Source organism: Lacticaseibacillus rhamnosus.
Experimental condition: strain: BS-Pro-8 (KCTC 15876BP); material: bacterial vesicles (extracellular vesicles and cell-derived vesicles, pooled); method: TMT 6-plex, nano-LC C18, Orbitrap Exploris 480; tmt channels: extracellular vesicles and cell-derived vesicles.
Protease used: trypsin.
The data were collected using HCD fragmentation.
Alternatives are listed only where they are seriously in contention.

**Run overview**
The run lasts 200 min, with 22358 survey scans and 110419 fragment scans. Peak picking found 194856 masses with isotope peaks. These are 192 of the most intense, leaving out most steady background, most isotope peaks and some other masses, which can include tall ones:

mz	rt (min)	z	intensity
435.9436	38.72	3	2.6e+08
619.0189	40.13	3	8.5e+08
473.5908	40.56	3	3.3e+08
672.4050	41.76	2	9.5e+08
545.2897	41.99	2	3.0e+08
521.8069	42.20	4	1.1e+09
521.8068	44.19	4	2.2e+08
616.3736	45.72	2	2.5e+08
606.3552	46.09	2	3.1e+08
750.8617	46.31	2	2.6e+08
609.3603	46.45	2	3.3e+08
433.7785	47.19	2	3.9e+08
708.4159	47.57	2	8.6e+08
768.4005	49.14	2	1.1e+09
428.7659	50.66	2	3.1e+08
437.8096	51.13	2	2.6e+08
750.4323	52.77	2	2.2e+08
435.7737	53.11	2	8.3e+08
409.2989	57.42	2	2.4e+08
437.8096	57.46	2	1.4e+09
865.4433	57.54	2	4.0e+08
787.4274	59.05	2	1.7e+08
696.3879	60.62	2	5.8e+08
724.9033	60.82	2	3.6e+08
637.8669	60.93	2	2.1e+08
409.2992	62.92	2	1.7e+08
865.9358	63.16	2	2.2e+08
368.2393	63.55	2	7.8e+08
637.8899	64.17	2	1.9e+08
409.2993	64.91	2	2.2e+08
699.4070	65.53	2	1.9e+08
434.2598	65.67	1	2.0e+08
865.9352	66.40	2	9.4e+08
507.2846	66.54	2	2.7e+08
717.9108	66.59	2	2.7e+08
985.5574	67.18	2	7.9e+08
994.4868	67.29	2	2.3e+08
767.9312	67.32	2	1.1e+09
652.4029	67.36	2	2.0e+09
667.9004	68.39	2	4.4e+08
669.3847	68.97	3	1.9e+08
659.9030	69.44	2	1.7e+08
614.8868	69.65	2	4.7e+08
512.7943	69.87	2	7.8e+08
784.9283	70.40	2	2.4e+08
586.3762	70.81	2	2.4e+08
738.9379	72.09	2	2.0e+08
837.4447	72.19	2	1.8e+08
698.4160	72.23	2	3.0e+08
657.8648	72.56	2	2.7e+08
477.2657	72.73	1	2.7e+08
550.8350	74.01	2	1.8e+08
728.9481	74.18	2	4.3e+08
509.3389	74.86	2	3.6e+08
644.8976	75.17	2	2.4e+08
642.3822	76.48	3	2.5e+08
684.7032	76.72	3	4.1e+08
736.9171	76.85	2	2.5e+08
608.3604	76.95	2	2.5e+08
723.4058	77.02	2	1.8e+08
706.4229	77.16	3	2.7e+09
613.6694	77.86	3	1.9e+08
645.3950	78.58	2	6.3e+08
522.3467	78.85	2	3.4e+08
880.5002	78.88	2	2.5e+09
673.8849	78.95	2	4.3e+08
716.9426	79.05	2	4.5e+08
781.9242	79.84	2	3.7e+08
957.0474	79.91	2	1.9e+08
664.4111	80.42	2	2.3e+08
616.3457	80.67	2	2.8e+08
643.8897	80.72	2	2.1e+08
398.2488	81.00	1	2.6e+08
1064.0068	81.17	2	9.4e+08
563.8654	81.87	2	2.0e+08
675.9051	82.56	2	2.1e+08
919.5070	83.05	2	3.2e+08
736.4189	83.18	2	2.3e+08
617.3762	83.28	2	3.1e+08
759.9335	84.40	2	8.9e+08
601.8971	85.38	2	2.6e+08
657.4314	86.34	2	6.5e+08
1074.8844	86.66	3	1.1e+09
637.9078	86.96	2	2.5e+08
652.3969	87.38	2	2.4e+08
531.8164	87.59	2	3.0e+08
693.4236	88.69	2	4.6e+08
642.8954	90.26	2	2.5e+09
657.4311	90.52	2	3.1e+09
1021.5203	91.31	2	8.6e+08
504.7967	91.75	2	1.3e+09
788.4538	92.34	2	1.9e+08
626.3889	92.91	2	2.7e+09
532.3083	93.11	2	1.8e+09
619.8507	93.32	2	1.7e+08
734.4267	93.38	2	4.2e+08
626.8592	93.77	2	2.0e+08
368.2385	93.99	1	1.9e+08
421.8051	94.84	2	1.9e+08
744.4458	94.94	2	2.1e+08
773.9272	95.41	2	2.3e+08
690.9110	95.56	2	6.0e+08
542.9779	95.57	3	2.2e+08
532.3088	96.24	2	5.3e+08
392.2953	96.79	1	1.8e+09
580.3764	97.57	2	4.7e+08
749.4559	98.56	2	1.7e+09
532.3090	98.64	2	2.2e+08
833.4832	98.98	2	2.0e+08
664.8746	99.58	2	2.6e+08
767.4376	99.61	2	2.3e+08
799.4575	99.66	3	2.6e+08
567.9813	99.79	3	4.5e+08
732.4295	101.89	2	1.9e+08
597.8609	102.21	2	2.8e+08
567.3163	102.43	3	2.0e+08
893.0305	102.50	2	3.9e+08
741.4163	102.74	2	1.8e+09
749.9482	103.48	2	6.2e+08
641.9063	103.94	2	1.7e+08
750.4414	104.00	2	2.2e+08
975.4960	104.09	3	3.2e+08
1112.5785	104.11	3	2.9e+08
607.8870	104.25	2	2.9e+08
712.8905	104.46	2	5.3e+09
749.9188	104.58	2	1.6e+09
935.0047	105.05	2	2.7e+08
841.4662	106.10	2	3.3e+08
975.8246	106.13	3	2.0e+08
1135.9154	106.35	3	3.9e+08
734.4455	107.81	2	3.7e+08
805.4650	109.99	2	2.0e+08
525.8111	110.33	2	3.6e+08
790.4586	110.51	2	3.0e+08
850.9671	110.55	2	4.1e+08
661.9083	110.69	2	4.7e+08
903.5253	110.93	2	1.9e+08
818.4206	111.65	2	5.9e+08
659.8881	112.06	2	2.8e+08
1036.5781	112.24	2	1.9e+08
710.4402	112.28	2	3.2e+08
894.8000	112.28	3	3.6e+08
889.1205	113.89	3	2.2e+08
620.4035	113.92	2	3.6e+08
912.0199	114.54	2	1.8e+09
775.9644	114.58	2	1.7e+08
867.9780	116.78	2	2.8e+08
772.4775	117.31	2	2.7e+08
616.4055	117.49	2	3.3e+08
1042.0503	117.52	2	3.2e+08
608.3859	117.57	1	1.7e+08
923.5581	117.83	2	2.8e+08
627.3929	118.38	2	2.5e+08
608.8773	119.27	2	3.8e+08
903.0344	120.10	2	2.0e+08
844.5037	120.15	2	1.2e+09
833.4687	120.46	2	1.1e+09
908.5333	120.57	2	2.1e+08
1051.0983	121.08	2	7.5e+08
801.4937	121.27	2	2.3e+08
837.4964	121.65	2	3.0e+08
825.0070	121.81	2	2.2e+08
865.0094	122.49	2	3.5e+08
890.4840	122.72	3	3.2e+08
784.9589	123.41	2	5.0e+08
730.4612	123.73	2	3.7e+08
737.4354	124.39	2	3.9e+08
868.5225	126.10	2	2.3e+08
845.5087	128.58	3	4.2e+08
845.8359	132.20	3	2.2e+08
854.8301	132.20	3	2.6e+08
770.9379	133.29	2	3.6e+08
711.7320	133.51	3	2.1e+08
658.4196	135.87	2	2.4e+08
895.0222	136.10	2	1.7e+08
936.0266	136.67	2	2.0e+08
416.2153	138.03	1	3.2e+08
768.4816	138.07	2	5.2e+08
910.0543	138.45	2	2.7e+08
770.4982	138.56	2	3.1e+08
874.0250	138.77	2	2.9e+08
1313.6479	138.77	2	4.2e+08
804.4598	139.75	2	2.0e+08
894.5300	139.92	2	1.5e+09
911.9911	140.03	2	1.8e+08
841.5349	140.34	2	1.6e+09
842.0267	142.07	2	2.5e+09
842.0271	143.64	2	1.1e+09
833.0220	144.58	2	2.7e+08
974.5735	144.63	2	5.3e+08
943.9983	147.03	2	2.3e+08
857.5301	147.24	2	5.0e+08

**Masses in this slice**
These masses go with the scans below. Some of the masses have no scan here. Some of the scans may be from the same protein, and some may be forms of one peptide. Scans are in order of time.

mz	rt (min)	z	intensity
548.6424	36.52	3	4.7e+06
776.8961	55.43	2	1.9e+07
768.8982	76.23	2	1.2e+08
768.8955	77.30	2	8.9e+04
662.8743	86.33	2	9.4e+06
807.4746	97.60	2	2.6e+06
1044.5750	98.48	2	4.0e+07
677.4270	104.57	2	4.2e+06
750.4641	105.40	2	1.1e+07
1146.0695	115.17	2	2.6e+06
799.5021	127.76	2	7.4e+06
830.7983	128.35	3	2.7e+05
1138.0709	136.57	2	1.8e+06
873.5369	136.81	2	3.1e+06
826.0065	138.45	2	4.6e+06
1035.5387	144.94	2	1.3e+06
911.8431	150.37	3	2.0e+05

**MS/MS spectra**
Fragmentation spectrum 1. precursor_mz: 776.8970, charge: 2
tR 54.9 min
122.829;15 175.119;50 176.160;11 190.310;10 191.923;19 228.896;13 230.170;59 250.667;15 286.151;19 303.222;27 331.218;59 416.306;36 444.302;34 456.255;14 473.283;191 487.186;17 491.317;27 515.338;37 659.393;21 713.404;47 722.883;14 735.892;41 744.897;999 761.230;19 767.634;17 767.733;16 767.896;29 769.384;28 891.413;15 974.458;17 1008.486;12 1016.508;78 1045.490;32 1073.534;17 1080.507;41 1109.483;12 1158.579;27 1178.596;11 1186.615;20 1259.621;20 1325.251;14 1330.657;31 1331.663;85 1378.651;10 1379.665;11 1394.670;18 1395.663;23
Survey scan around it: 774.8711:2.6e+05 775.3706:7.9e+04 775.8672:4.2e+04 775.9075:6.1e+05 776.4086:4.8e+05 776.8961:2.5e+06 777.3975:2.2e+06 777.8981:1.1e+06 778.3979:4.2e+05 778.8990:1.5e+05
Ions assigned: 744.90 -> p-CH4SO^2; 473.28 -> y4; 1016.51 -> b8-CH4SO; 331.22 -> b1; 230.17 -> whole tag; 175.12 -> y1; 713.40 -> b5-CH4SO; 1080.51 -> b8; 515.34 -> b3; 416.31 -> a2; 444.30 -> b2; 1045.49 -> y10-CH4SO; 767.90 -> p-H2O^2; 303.22 -> a1; 1158.58 -> y11-CH4SO; 1186.62 -> b10-CH4SO; 286.15 -> y2-NH3; 974.46 -> y9-CH4SO; 1073.53 -> b9-CH4SO; 891.41 -> y8; 456.26 -> y4-NH3; 1109.48 -> y10
Possible peptides: {"[+229.1629]-TIAM[+15.9949]DSTDGLQR": "99%"}

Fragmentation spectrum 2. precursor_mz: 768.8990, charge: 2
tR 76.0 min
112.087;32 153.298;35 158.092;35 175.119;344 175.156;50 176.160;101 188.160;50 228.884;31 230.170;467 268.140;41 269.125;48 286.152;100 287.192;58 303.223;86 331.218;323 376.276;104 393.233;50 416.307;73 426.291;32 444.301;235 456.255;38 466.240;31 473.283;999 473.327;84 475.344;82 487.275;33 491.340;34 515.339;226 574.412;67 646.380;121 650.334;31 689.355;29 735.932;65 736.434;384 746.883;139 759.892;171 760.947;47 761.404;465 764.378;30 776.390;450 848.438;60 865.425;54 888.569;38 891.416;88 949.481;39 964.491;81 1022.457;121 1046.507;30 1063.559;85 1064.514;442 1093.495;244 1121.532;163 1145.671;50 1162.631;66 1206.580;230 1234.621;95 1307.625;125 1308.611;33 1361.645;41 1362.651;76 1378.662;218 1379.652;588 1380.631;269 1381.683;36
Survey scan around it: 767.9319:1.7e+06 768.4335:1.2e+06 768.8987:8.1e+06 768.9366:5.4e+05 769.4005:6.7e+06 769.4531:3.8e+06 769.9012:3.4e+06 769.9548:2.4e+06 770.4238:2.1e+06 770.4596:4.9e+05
Compared with scan 1, the neutral mass is about 16.00 Da lighter. The peaks in common include that scan's b1, b2, b3, y1, y4 and y8. Moved by the same mass: scan 1's b8 to 1064.51, y10 to 1093.50.
Ions assigned: 473.28 -> y4; 230.17 -> whole tag; 761.40 -> b5; 776.39 -> y7; 1064.51 -> b8; 175.12 -> y1; 331.22 -> b1; 1093.50 -> y10; 444.30 -> b2; 1206.58 -> y11; 515.34 -> b3; 759.89 -> p-H2O^2; 1121.53 -> b9; 646.38 -> b4; 1022.46 -> y9; 286.15 -> y2-NH3; 1234.62 -> b10; 891.42 -> y8; 303.22 -> a1; 416.31 -> a2; 848.44 -> b6; 949.48 -> b7; 456.26 -> y4-NH3; 158.09 -> y1-NH3; 426.29 -> b2-H2O; 112.09 -> Imm-R-NH3; 1046.51 -> b8-H2O; 689.36 -> y6
Possible peptides: {"[+229.1629]-TIAMDSTDGLQR": "99%"}
Probable co-eluting peptide: [+229.1629]-YGAENTVVVK[+229.1629]/2 at m/z 769.46, with 376.28 -> y1; 475.34 -> y2; 574.41 -> y3; 650.33 -> b4; 764.38 -> b5; 865.43 -> b6; 888.57 -> y6; 964.49 -> b7; 1063.56 -> b8; 1145.67 -> y9; 1162.63 -> b9

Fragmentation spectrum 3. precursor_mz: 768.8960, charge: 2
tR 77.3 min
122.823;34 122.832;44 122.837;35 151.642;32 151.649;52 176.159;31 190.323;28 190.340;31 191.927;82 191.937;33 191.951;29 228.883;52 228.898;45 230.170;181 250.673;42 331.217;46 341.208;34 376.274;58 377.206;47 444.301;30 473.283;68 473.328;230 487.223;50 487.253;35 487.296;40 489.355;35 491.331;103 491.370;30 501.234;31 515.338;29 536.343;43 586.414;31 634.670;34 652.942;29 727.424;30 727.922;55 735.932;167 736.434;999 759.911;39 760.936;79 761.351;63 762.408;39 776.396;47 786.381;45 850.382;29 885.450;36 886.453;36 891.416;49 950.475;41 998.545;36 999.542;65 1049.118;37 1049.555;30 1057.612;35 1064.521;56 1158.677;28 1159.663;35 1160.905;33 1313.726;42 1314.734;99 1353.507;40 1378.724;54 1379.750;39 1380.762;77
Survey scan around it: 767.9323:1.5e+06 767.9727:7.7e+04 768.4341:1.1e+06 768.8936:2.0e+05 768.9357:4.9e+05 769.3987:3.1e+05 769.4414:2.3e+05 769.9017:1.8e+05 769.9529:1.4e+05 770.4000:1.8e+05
The same precursor as scan 2. Shared peaks include that scan's b1, b2, b3, b8, y4, y7 and y8.
Ions assigned: 230.17 -> whole tag; 473.28 -> y4; 1064.52 -> b8; 891.42 -> y8; 776.40 -> y7; 331.22 -> b1; 444.30 -> b2; 515.34 -> b3
Possible peptides: {"[+229.1629]-TIAMDSTDGLQR": "90%"}

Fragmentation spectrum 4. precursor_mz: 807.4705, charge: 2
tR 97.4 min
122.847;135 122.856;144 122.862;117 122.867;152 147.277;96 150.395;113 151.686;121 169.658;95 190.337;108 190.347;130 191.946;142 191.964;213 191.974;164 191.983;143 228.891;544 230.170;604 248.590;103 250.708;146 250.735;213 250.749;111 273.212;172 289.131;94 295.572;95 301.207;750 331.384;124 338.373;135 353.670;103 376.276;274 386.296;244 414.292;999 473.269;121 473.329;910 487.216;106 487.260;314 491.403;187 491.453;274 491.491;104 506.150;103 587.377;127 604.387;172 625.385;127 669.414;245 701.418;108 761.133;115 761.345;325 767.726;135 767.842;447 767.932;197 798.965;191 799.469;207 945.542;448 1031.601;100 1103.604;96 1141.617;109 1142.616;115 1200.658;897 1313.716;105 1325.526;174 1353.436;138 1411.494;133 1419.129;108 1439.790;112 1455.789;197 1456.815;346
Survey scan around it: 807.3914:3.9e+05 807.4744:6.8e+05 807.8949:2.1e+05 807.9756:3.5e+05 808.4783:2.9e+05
Ions assigned: 414.29 -> b2; 473.33 -> y2; 1200.66 -> y9; 301.21 -> b1; 230.17 -> whole tag; 945.54 -> y6; 376.28 -> y1; 669.41 -> b5; 386.30 -> a2; 799.47 -> p-NH3^2+i; 798.97 -> p-NH3^2; 273.21 -> a1; 587.38 -> y3; 473.27 -> y6^2; 1142.62 -> b9+i; 1141.62 -> b9; 701.42 -> y4; 1103.60 -> y8
Possible peptides: {"[+229.1629]-ALPGTPFNNPK[+229.1629]": "90%"}

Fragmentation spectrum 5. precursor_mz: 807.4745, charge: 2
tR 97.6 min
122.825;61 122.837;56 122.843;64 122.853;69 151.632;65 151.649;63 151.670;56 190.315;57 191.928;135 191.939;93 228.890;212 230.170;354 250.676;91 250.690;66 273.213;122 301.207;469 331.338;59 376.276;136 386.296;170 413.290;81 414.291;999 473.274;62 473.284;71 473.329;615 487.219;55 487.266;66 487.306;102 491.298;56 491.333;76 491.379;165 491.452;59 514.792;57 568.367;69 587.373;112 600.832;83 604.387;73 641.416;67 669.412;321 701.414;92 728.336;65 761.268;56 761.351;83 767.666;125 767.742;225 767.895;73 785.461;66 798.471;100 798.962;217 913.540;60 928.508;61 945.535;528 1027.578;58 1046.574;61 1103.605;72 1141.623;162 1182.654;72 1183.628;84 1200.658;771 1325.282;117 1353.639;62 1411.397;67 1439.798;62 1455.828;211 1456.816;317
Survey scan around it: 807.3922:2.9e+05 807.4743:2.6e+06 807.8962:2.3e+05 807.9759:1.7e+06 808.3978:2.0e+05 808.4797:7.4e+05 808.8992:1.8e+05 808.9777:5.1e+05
The same precursor as scan 4 and at about the same time. The peaks in common include that scan's y1, y2, y3, y4, y6, y6^2, y8 and y9.
Ions assigned: 414.29 -> b2; 1200.66 -> y9; 473.33 -> y2; 945.54 -> y6; 301.21 -> b1; 230.17 -> whole tag; 669.41 -> b5; 798.96 -> p-NH3^2; 386.30 -> a2; 1141.62 -> b9; 376.28 -> y1; 273.21 -> a1; 587.37 -> y3; 798.47 -> p-H2O^2; 701.41 -> y4; 1183.63 -> y9-NH3; 600.83 -> y9^2; 1103.61 -> y8; 1182.65 -> y9-H2O; 568.37 -> b4; 641.42 -> a5; 473.27 -> y6^2; 928.51 -> y6-NH3; 913.54 -> b7; 1027.58 -> b8; 514.79 -> y7-H2O^2
Possible peptides: {"[+229.1629]-ALPGTPFNNPK[+229.1629]": "99%"}

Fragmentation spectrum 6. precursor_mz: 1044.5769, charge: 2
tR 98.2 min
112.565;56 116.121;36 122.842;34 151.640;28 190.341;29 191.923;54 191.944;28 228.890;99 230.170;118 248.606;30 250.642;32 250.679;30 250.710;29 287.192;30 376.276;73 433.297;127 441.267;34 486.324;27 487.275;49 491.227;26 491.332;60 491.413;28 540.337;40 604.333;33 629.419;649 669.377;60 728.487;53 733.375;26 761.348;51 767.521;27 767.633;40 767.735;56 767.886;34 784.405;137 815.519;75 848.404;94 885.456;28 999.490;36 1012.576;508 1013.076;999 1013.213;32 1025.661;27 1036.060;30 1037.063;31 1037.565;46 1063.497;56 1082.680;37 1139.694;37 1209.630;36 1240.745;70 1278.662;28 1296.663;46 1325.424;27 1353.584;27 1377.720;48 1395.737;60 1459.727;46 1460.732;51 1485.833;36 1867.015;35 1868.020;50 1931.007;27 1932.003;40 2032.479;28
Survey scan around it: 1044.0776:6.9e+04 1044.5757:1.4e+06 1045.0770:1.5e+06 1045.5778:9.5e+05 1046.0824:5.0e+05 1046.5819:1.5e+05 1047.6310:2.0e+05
Ions assigned: 1013.08 -> p-CH4SO^2+i; 629.42 -> y4; 1012.58 -> p-CH4SO^2; 784.41 -> b6-CH4SO; 433.30 -> y2; 230.17 -> whole tag; 848.40 -> b6; 815.52 -> y6; 376.28 -> y1; 1240.75 -> y11; 669.38 -> b5-CH4SO; 1395.74 -> b13-CH4SO; 1063.50 -> b9; 728.49 -> y5; 1460.73 -> b13+i; 1459.73 -> b13; 1296.66 -> b12-CH4SO; 540.34 -> b4-CH4SO; 1082.68 -> y9; 1139.69 -> y10; 999.49 -> b9-CH4SO; 1209.63 -> b11-CH4SO; 441.27 -> b3-CH4SO; 604.33 -> b4; 1036.06 -> p-NH3^2; 287.19 -> b1; 885.46 -> b7-CH4SO; 1025.66 -> y8; 733.38 -> b5
Possible peptides: {"[+229.1629]-GM[+15.9949]AVEDTGGPISVPVGK[+229.1629]": "99%"}

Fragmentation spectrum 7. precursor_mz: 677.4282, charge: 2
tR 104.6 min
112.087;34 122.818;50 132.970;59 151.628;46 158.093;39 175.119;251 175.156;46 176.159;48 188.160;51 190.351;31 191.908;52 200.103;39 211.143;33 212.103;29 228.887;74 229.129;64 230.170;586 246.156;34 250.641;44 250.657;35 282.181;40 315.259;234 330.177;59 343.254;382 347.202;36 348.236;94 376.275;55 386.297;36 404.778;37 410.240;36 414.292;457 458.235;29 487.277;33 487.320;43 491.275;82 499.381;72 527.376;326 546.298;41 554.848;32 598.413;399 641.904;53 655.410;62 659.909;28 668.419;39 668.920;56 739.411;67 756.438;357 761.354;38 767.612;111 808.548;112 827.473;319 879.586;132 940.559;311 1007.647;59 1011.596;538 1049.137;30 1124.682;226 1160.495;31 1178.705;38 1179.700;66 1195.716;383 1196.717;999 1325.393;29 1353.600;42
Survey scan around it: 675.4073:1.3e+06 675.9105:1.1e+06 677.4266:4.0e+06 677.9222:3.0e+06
Ions assigned: 230.17 -> whole tag; 1011.60 -> y10; 414.29 -> b2; 598.41 -> b4; 343.25 -> b1; 756.44 -> y7; 527.38 -> b3; 827.47 -> y8; 940.56 -> y9; 175.12 -> y1; 315.26 -> a1; 879.59 -> b7; 808.55 -> b6; 499.38 -> a3; 739.41 -> y7-NH3; 229.13 -> y2-NH3; 330.18 -> y3-NH3; 1007.65 -> b8; 668.92 -> p-H2O^2+i; 546.30 -> y5; 282.18 -> int(IAP); 158.09 -> y1-NH3; 200.10 -> int(AQ); 668.42 -> p-H2O^2; 410.24 -> int(PLAQ); 386.30 -> a2; 347.20 -> y3; 246.16 -> y2; 112.09 -> Imm-R-NH3; 211.14 -> int(PL); 458.24 -> y4-NH3
Possible peptides: {"[+229.1629]-LAIAPLAQTAR": "99%"}

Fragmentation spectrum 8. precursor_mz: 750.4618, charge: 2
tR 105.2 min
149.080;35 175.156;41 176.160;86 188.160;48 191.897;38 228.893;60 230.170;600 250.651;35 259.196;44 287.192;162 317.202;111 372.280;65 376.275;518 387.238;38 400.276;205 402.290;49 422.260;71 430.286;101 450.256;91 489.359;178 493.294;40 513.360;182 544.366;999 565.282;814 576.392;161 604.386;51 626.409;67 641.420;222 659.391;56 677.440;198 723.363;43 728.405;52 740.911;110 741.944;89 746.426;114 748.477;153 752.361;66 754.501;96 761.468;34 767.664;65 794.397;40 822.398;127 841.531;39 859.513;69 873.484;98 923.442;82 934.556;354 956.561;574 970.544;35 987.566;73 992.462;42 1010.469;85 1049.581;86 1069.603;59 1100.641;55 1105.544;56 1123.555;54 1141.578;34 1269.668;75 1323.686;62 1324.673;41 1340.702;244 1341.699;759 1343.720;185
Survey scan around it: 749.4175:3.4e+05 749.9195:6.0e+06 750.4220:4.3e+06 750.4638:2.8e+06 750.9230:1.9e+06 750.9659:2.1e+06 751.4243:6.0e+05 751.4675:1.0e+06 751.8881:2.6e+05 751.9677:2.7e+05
Ions assigned: 544.37 -> y3; 230.17 -> whole tag; 956.56 -> b7; 376.28 -> y1; 641.42 -> b4; 400.28 -> b2; 513.36 -> b3; 287.19 -> b1; 746.43 -> y5; 430.29 -> y2-NH3; 754.50 -> b5; 741.94 -> p-NH3^2; 987.57 -> y7; 859.51 -> y6; 372.28 -> a2; 659.39 -> y4; 1100.64 -> y8; 259.20 -> a1; 841.53 -> b6; 970.54 -> y7-NH3
Possible peptides: {"[+229.1629]-GLIQLSDPAK[+229.1629]": "99%"}
Probable co-eluting peptide: [+229.1629]-GYDWATSIK[+229.1629]/2 at m/z 749.92, with 450.26 -> b2; 489.36 -> y2; 565.28 -> b3; 576.39 -> y3; 677.44 -> y4; 748.48 -> y5; 822.40 -> b5; 923.44 -> b6; 934.56 -> y6; 1049.58 -> y7; 1123.56 -> b8

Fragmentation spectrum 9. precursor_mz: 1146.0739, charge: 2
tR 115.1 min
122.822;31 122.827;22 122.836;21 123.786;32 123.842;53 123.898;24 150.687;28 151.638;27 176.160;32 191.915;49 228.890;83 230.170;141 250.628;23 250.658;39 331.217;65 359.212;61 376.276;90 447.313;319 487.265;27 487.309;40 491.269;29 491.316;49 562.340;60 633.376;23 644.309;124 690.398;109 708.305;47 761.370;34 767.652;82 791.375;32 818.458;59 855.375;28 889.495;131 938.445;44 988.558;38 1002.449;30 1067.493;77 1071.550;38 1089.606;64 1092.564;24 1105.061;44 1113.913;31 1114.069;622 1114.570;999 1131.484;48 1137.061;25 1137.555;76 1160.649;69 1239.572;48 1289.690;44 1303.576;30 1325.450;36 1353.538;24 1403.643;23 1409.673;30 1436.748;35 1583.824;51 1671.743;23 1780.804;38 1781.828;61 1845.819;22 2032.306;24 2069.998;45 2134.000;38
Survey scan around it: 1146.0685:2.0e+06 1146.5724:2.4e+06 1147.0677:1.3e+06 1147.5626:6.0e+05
Ions assigned: 1114.57 -> p-CH4SO^2+i; 1114.07 -> p-CH4SO^2; 447.31 -> y2; 230.17 -> whole tag; 889.50 -> y7; 644.31 -> b4-CH4SO; 690.40 -> y5; 376.28 -> y1; 1067.49 -> b7-CH4SO; 1137.56 -> p-NH3^2; 1160.65 -> y10; 331.22 -> a1; 1089.61 -> y9; 359.21 -> b1; 562.34 -> y3; 818.46 -> y6; 1583.82 -> y13; 1239.57 -> b9-CH4SO; 1131.48 -> b7; 708.31 -> b4; 1289.69 -> y11; 938.45 -> b6-CH4SO; 988.56 -> y8; 1436.75 -> y12; 791.38 -> b5-CH4SO; 1002.45 -> b6; 1409.67 -> b11-CH4SO; 1303.58 -> b9; 855.38 -> b5; 1137.06 -> p-H2O^2; 633.38 -> y4
Possible peptides: {"[+229.1629]-EM[+15.9949]SDFFEATVAQGADAK[+229.1629]": "99%"}

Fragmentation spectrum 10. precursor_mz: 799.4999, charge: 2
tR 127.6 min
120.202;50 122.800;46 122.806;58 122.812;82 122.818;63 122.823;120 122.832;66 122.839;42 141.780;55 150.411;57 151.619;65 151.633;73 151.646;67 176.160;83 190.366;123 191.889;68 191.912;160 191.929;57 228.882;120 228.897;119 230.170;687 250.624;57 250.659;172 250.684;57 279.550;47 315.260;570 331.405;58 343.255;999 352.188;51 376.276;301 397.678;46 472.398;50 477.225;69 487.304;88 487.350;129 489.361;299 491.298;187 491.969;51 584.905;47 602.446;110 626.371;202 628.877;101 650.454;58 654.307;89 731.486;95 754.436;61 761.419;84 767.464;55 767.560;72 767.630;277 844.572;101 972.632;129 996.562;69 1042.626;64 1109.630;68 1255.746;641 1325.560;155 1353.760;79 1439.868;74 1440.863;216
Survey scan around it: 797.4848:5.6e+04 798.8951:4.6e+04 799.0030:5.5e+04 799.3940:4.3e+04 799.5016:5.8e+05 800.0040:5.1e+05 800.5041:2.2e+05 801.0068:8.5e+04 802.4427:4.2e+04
Ions assigned: 343.26 -> b1; 230.17 -> whole tag; 1255.75 -> y9; 315.26 -> a1; 376.28 -> y1; 489.36 -> y2; 626.37 -> b4; 972.63 -> y6; 602.45 -> y3; 844.57 -> y5; 731.49 -> y4; 654.31 -> int(PADQLE); 996.56 -> b7; 1109.63 -> b8; 754.44 -> b5
Possible peptides: {"[+229.1629]-IPADQLEILK[+229.1629]": "99%"}

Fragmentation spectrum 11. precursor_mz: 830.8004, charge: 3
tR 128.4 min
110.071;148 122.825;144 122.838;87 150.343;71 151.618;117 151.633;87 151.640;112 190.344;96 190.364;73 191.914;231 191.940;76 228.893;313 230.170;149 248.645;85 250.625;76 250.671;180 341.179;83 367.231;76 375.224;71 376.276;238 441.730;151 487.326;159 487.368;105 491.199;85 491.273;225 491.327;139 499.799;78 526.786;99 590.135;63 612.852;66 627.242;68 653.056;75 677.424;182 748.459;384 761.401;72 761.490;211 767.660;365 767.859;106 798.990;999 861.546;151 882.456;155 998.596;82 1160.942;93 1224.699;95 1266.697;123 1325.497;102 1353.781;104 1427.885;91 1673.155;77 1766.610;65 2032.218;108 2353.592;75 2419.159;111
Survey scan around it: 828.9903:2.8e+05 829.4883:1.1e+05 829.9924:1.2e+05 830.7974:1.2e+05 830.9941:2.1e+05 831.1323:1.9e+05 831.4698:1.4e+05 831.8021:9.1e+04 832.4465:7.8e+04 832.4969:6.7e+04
Ions assigned: 748.46 -> y5; 376.28 -> y1; 491.27 -> b7^2; 677.42 -> y4; 882.46 -> b6; 441.73 -> b6^2; 861.55 -> y6; 230.17 -> whole tag; 110.07 -> Imm-H; 1266.70 -> b10; 526.79 -> b8^2; 1224.70 -> y9; 998.60 -> y7; 499.80 -> y7^2; 367.23 -> b1; 612.85 -> y9^2
Possible peptides: {"[+229.1629]-HTELGDVALTPEHLAGMIK[+229.1629]": "99%"}

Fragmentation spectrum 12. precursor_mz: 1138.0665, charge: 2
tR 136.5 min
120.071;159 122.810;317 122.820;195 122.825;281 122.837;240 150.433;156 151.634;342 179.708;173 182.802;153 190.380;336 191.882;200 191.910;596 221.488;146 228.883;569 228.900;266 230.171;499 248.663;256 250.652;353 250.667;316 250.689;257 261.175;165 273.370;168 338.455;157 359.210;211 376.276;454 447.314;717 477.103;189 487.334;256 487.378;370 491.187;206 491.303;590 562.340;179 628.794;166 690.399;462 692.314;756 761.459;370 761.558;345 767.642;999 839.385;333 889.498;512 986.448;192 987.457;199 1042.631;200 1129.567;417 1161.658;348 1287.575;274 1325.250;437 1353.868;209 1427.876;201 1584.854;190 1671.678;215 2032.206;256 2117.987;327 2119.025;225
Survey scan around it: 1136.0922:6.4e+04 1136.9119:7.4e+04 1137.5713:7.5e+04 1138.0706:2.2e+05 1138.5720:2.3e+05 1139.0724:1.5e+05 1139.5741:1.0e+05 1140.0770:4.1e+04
Relative to scan 9, this peptide measures about 16.01 Da lighter. Shared peaks include that scan's b1, y1, y2, y3, y5 and y7. Shifted by that mass: that scan's b6 to 986.45, b9 to 1287.58.
Ions assigned: 692.31 -> b4; 447.31 -> y2; 889.50 -> y7; 230.17 -> whole tag; 690.40 -> y5; 376.28 -> y1; 1129.57 -> p-NH3^2; 839.39 -> b5; 1287.58 -> b9; 359.21 -> b1; 987.46 -> b6+i; 986.45 -> b6; 562.34 -> y3
Possible peptides: {"[+229.1629]-EMSDFFEATVAQGADAK[+229.1629]": "99%"}

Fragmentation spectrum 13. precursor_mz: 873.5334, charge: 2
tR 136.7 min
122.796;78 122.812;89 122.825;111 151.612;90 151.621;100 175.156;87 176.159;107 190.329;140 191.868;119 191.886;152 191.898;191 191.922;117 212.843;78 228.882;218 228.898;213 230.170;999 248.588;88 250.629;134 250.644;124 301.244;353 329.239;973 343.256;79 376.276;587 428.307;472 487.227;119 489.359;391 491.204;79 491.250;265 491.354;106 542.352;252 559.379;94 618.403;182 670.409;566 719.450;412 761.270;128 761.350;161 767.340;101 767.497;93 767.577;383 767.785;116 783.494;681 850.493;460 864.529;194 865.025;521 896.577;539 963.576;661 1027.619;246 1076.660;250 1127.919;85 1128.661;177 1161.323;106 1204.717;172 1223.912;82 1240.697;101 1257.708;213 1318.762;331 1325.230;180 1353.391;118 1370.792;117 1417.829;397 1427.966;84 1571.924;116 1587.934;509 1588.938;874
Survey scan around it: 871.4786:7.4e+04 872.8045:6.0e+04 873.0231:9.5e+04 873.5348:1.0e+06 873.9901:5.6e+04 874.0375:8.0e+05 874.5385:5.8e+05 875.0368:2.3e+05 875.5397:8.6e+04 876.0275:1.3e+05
Ions assigned: 230.17 -> whole tag; 329.24 -> b1; 783.49 -> b5; 963.58 -> y6; 376.28 -> y1; 670.41 -> b4; 896.58 -> b6; 865.03 -> p-NH3^2; 428.31 -> b2; 850.49 -> y5; 719.45 -> y4; 1417.83 -> y10; 489.36 -> y2; 301.24 -> a1; 1318.76 -> y9; 542.35 -> b3; 1076.66 -> y7; 1027.62 -> b7; 1257.71 -> b9; 864.53 -> p-H2O^2; 618.40 -> y3; 1128.66 -> b8; 1204.72 -> y8; 1370.79 -> b10
Possible peptides: {"[+229.1629]-VVNQILMTEIK[+229.1629]": "99%"}

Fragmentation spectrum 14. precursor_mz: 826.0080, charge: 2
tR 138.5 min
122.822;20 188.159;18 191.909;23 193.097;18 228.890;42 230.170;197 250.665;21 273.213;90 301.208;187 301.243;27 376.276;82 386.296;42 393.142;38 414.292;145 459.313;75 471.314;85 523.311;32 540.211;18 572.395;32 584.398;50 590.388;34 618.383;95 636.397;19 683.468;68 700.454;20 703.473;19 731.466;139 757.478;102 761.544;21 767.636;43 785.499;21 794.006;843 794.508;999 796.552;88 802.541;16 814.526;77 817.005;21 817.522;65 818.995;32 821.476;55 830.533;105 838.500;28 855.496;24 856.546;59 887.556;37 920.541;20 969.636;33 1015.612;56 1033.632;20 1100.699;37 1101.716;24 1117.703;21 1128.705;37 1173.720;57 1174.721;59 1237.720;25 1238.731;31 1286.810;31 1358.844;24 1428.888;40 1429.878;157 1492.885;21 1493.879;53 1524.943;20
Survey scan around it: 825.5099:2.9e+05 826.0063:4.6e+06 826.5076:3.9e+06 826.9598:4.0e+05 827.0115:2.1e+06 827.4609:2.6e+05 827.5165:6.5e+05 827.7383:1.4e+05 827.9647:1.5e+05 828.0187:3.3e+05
Ions assigned: 794.51 -> p-CH4SO^2+i; 794.01 -> p-CH4SO^2; 230.17 -> whole tag; 301.21 -> b1; 414.29 -> b2; 731.47 -> b5; 830.53 -> b6; 757.48 -> y5-CH4SO; 618.38 -> b4; 273.21 -> a1; 471.31 -> b3; 376.28 -> y1; 459.31 -> y2-CH4SO; 1174.72 -> y9-CH4SO+i; 856.55 -> y6-CH4SO; 1173.72 -> y9-CH4SO; 1015.61 -> b8; 821.48 -> y5; 386.30 -> a2; 1128.71 -> b9; 1100.70 -> a9; 887.56 -> b7; 590.39 -> a4; 969.64 -> y7-CH4SO; 572.40 -> y3-CH4SO; 523.31 -> y2; 1286.81 -> y10-CH4SO; 1238.73 -> y9+i; 1237.72 -> y9; 817.01 -> p-H2O^2; 1033.63 -> y7; 700.45 -> y4-CH4SO; 920.54 -> y6; 636.40 -> y3; 703.47 -> a5; 802.54 -> a6
Possible peptides: {"[+229.1629]-AIGFLVGQIM[+15.9949]K[+229.1629]": "99%"}

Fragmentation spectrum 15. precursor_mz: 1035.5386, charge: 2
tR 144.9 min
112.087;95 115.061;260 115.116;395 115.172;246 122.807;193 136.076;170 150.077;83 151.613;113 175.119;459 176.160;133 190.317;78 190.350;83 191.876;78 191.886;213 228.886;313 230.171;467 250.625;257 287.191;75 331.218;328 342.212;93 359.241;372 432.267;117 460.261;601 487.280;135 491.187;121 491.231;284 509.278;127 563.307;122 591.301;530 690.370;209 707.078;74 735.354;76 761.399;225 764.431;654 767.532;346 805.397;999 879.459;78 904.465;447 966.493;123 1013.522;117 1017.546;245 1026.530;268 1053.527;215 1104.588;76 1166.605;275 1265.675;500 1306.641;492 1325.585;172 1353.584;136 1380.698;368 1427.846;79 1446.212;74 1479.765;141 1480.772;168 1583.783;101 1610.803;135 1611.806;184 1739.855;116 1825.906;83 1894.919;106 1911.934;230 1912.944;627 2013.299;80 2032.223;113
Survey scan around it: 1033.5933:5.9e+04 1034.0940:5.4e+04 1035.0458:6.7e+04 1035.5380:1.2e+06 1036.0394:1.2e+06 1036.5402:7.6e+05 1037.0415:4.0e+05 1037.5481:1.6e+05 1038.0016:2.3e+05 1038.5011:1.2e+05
Ions assigned: 805.40 -> b5; 764.43 -> y6; 460.26 -> b2; 591.30 -> b3; 1265.68 -> y11; 1306.64 -> b10; 230.17 -> whole tag; 175.12 -> y1; 904.47 -> b6; 359.24 -> y3; 1380.70 -> y12; 331.22 -> b1; 1166.61 -> y10; 1026.53 -> p-H2O^2; 1017.55 -> b7; 1053.53 -> y9; 690.37 -> b4; 1611.81 -> y14+i; 136.08 -> Imm-Y; 1480.77 -> y13+i; 1479.77 -> y13; 1610.80 -> y14; 966.49 -> y8; 563.31 -> a3; 432.27 -> a2; 1739.86 -> y15; 112.09 -> Imm-R-NH3; 342.21 -> y3-NH3; 879.46 -> y7; 1104.59 -> b8
Possible peptides: {"[+229.1629]-TEMVDVLSSDYIELAR": "99%"}

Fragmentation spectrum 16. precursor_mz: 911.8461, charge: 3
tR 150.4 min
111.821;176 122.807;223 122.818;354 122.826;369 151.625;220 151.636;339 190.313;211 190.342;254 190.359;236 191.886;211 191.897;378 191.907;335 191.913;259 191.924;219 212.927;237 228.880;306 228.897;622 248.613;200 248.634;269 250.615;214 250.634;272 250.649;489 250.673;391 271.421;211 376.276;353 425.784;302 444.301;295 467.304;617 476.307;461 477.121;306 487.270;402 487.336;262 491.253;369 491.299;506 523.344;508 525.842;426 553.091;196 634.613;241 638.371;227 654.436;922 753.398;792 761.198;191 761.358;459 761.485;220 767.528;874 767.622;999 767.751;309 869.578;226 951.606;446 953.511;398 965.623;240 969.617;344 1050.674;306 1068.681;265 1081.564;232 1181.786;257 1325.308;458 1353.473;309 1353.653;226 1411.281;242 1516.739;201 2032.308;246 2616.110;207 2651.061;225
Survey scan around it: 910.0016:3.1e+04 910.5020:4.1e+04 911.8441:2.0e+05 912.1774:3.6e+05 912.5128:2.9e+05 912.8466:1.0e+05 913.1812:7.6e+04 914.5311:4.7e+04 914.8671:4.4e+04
Ions assigned: 654.44 -> b4; 767.53 -> b5; 753.40 -> y4; 523.34 -> y2; 951.61 -> b7-H2O; 953.51 -> y6; 376.28 -> y1; 969.62 -> b7; 1050.67 -> b8-H2O; 444.30 -> b2; 1068.68 -> b8; 1181.79 -> b9; 1081.56 -> y7; 638.37 -> y3
Possible peptides: {"[+229.1629]-LTPIITTVLDNNQQSIDDFK[+229.1629]": "99%"}

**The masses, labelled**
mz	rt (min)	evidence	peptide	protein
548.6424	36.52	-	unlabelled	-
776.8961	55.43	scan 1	[+229.1629]-TIAM[+15.9949]DSTDGLQR	atpD
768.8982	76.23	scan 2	[+229.1629]-TIAMDSTDGLQR	atpD
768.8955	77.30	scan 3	[+229.1629]-TIAMDSTDGLQR	atpD
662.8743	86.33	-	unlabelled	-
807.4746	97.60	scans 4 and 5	[+229.1629]-ALPGTPFNNPK[+229.1629]	Peptide ABC transporter permease (A0AAP7KME0)
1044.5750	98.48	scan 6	[+229.1629]-GM[+15.9949]AVEDTGGPISVPVGK[+229.1629]	atpD
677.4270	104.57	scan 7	[+229.1629]-LAIAPLAQTAR	Peptide ABC transporter permease (A0AAP7KME0)
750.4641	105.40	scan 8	[+229.1629]-GLIQLSDPAK[+229.1629]	gatB
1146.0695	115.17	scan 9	[+229.1629]-EM[+15.9949]SDFFEATVAQGADAK[+229.1629]	gatB
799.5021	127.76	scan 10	[+229.1629]-IPADQLEILK[+229.1629]	Peptide ABC transporter permease (A0AAP7KME0)
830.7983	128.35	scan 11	[+229.1629]-HTELGDVALTPEHLAGMIK[+229.1629]	gatB
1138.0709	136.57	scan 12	[+229.1629]-EMSDFFEATVAQGADAK[+229.1629]	gatB
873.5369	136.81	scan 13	[+229.1629]-VVNQILMTEIK[+229.1629]	gatB
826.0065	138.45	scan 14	[+229.1629]-AIGFLVGQIM[+15.9949]K[+229.1629]	gatB
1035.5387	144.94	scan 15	[+229.1629]-TEMVDVLSSDYIELAR	Peptide ABC transporter permease (A0AAP7KME0)
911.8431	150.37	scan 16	[+229.1629]-LTPIITTVLDNNQQSIDDFK[+229.1629]	gatB

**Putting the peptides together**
- Scans 1, 2, 3 and 6: 2 peptides of ATP synthase subunit beta (atpD, A0A171J9P8). These scans cover residues 58-86 of its 488 residues.
- Scans 4, 5, 7, 10 and 15: 4 peptides of Peptide ABC transporter permease (BWR10_09860, A0AAP7KME0). These scans cover residues 29-49, 177-187 and 191-206 of its 307 residues.
- Scans 8, 9, 11, 12, 13, 14 and 16: 6 peptides of Aspartyl/glutamyl-tRNA(Asn/Gln) amidotransferase subunit B (gatB, A0A0J6UXP7). These scans cover residues 323-339, 357-375, 409-438, 444-454 and 464-474 of its 476 residues.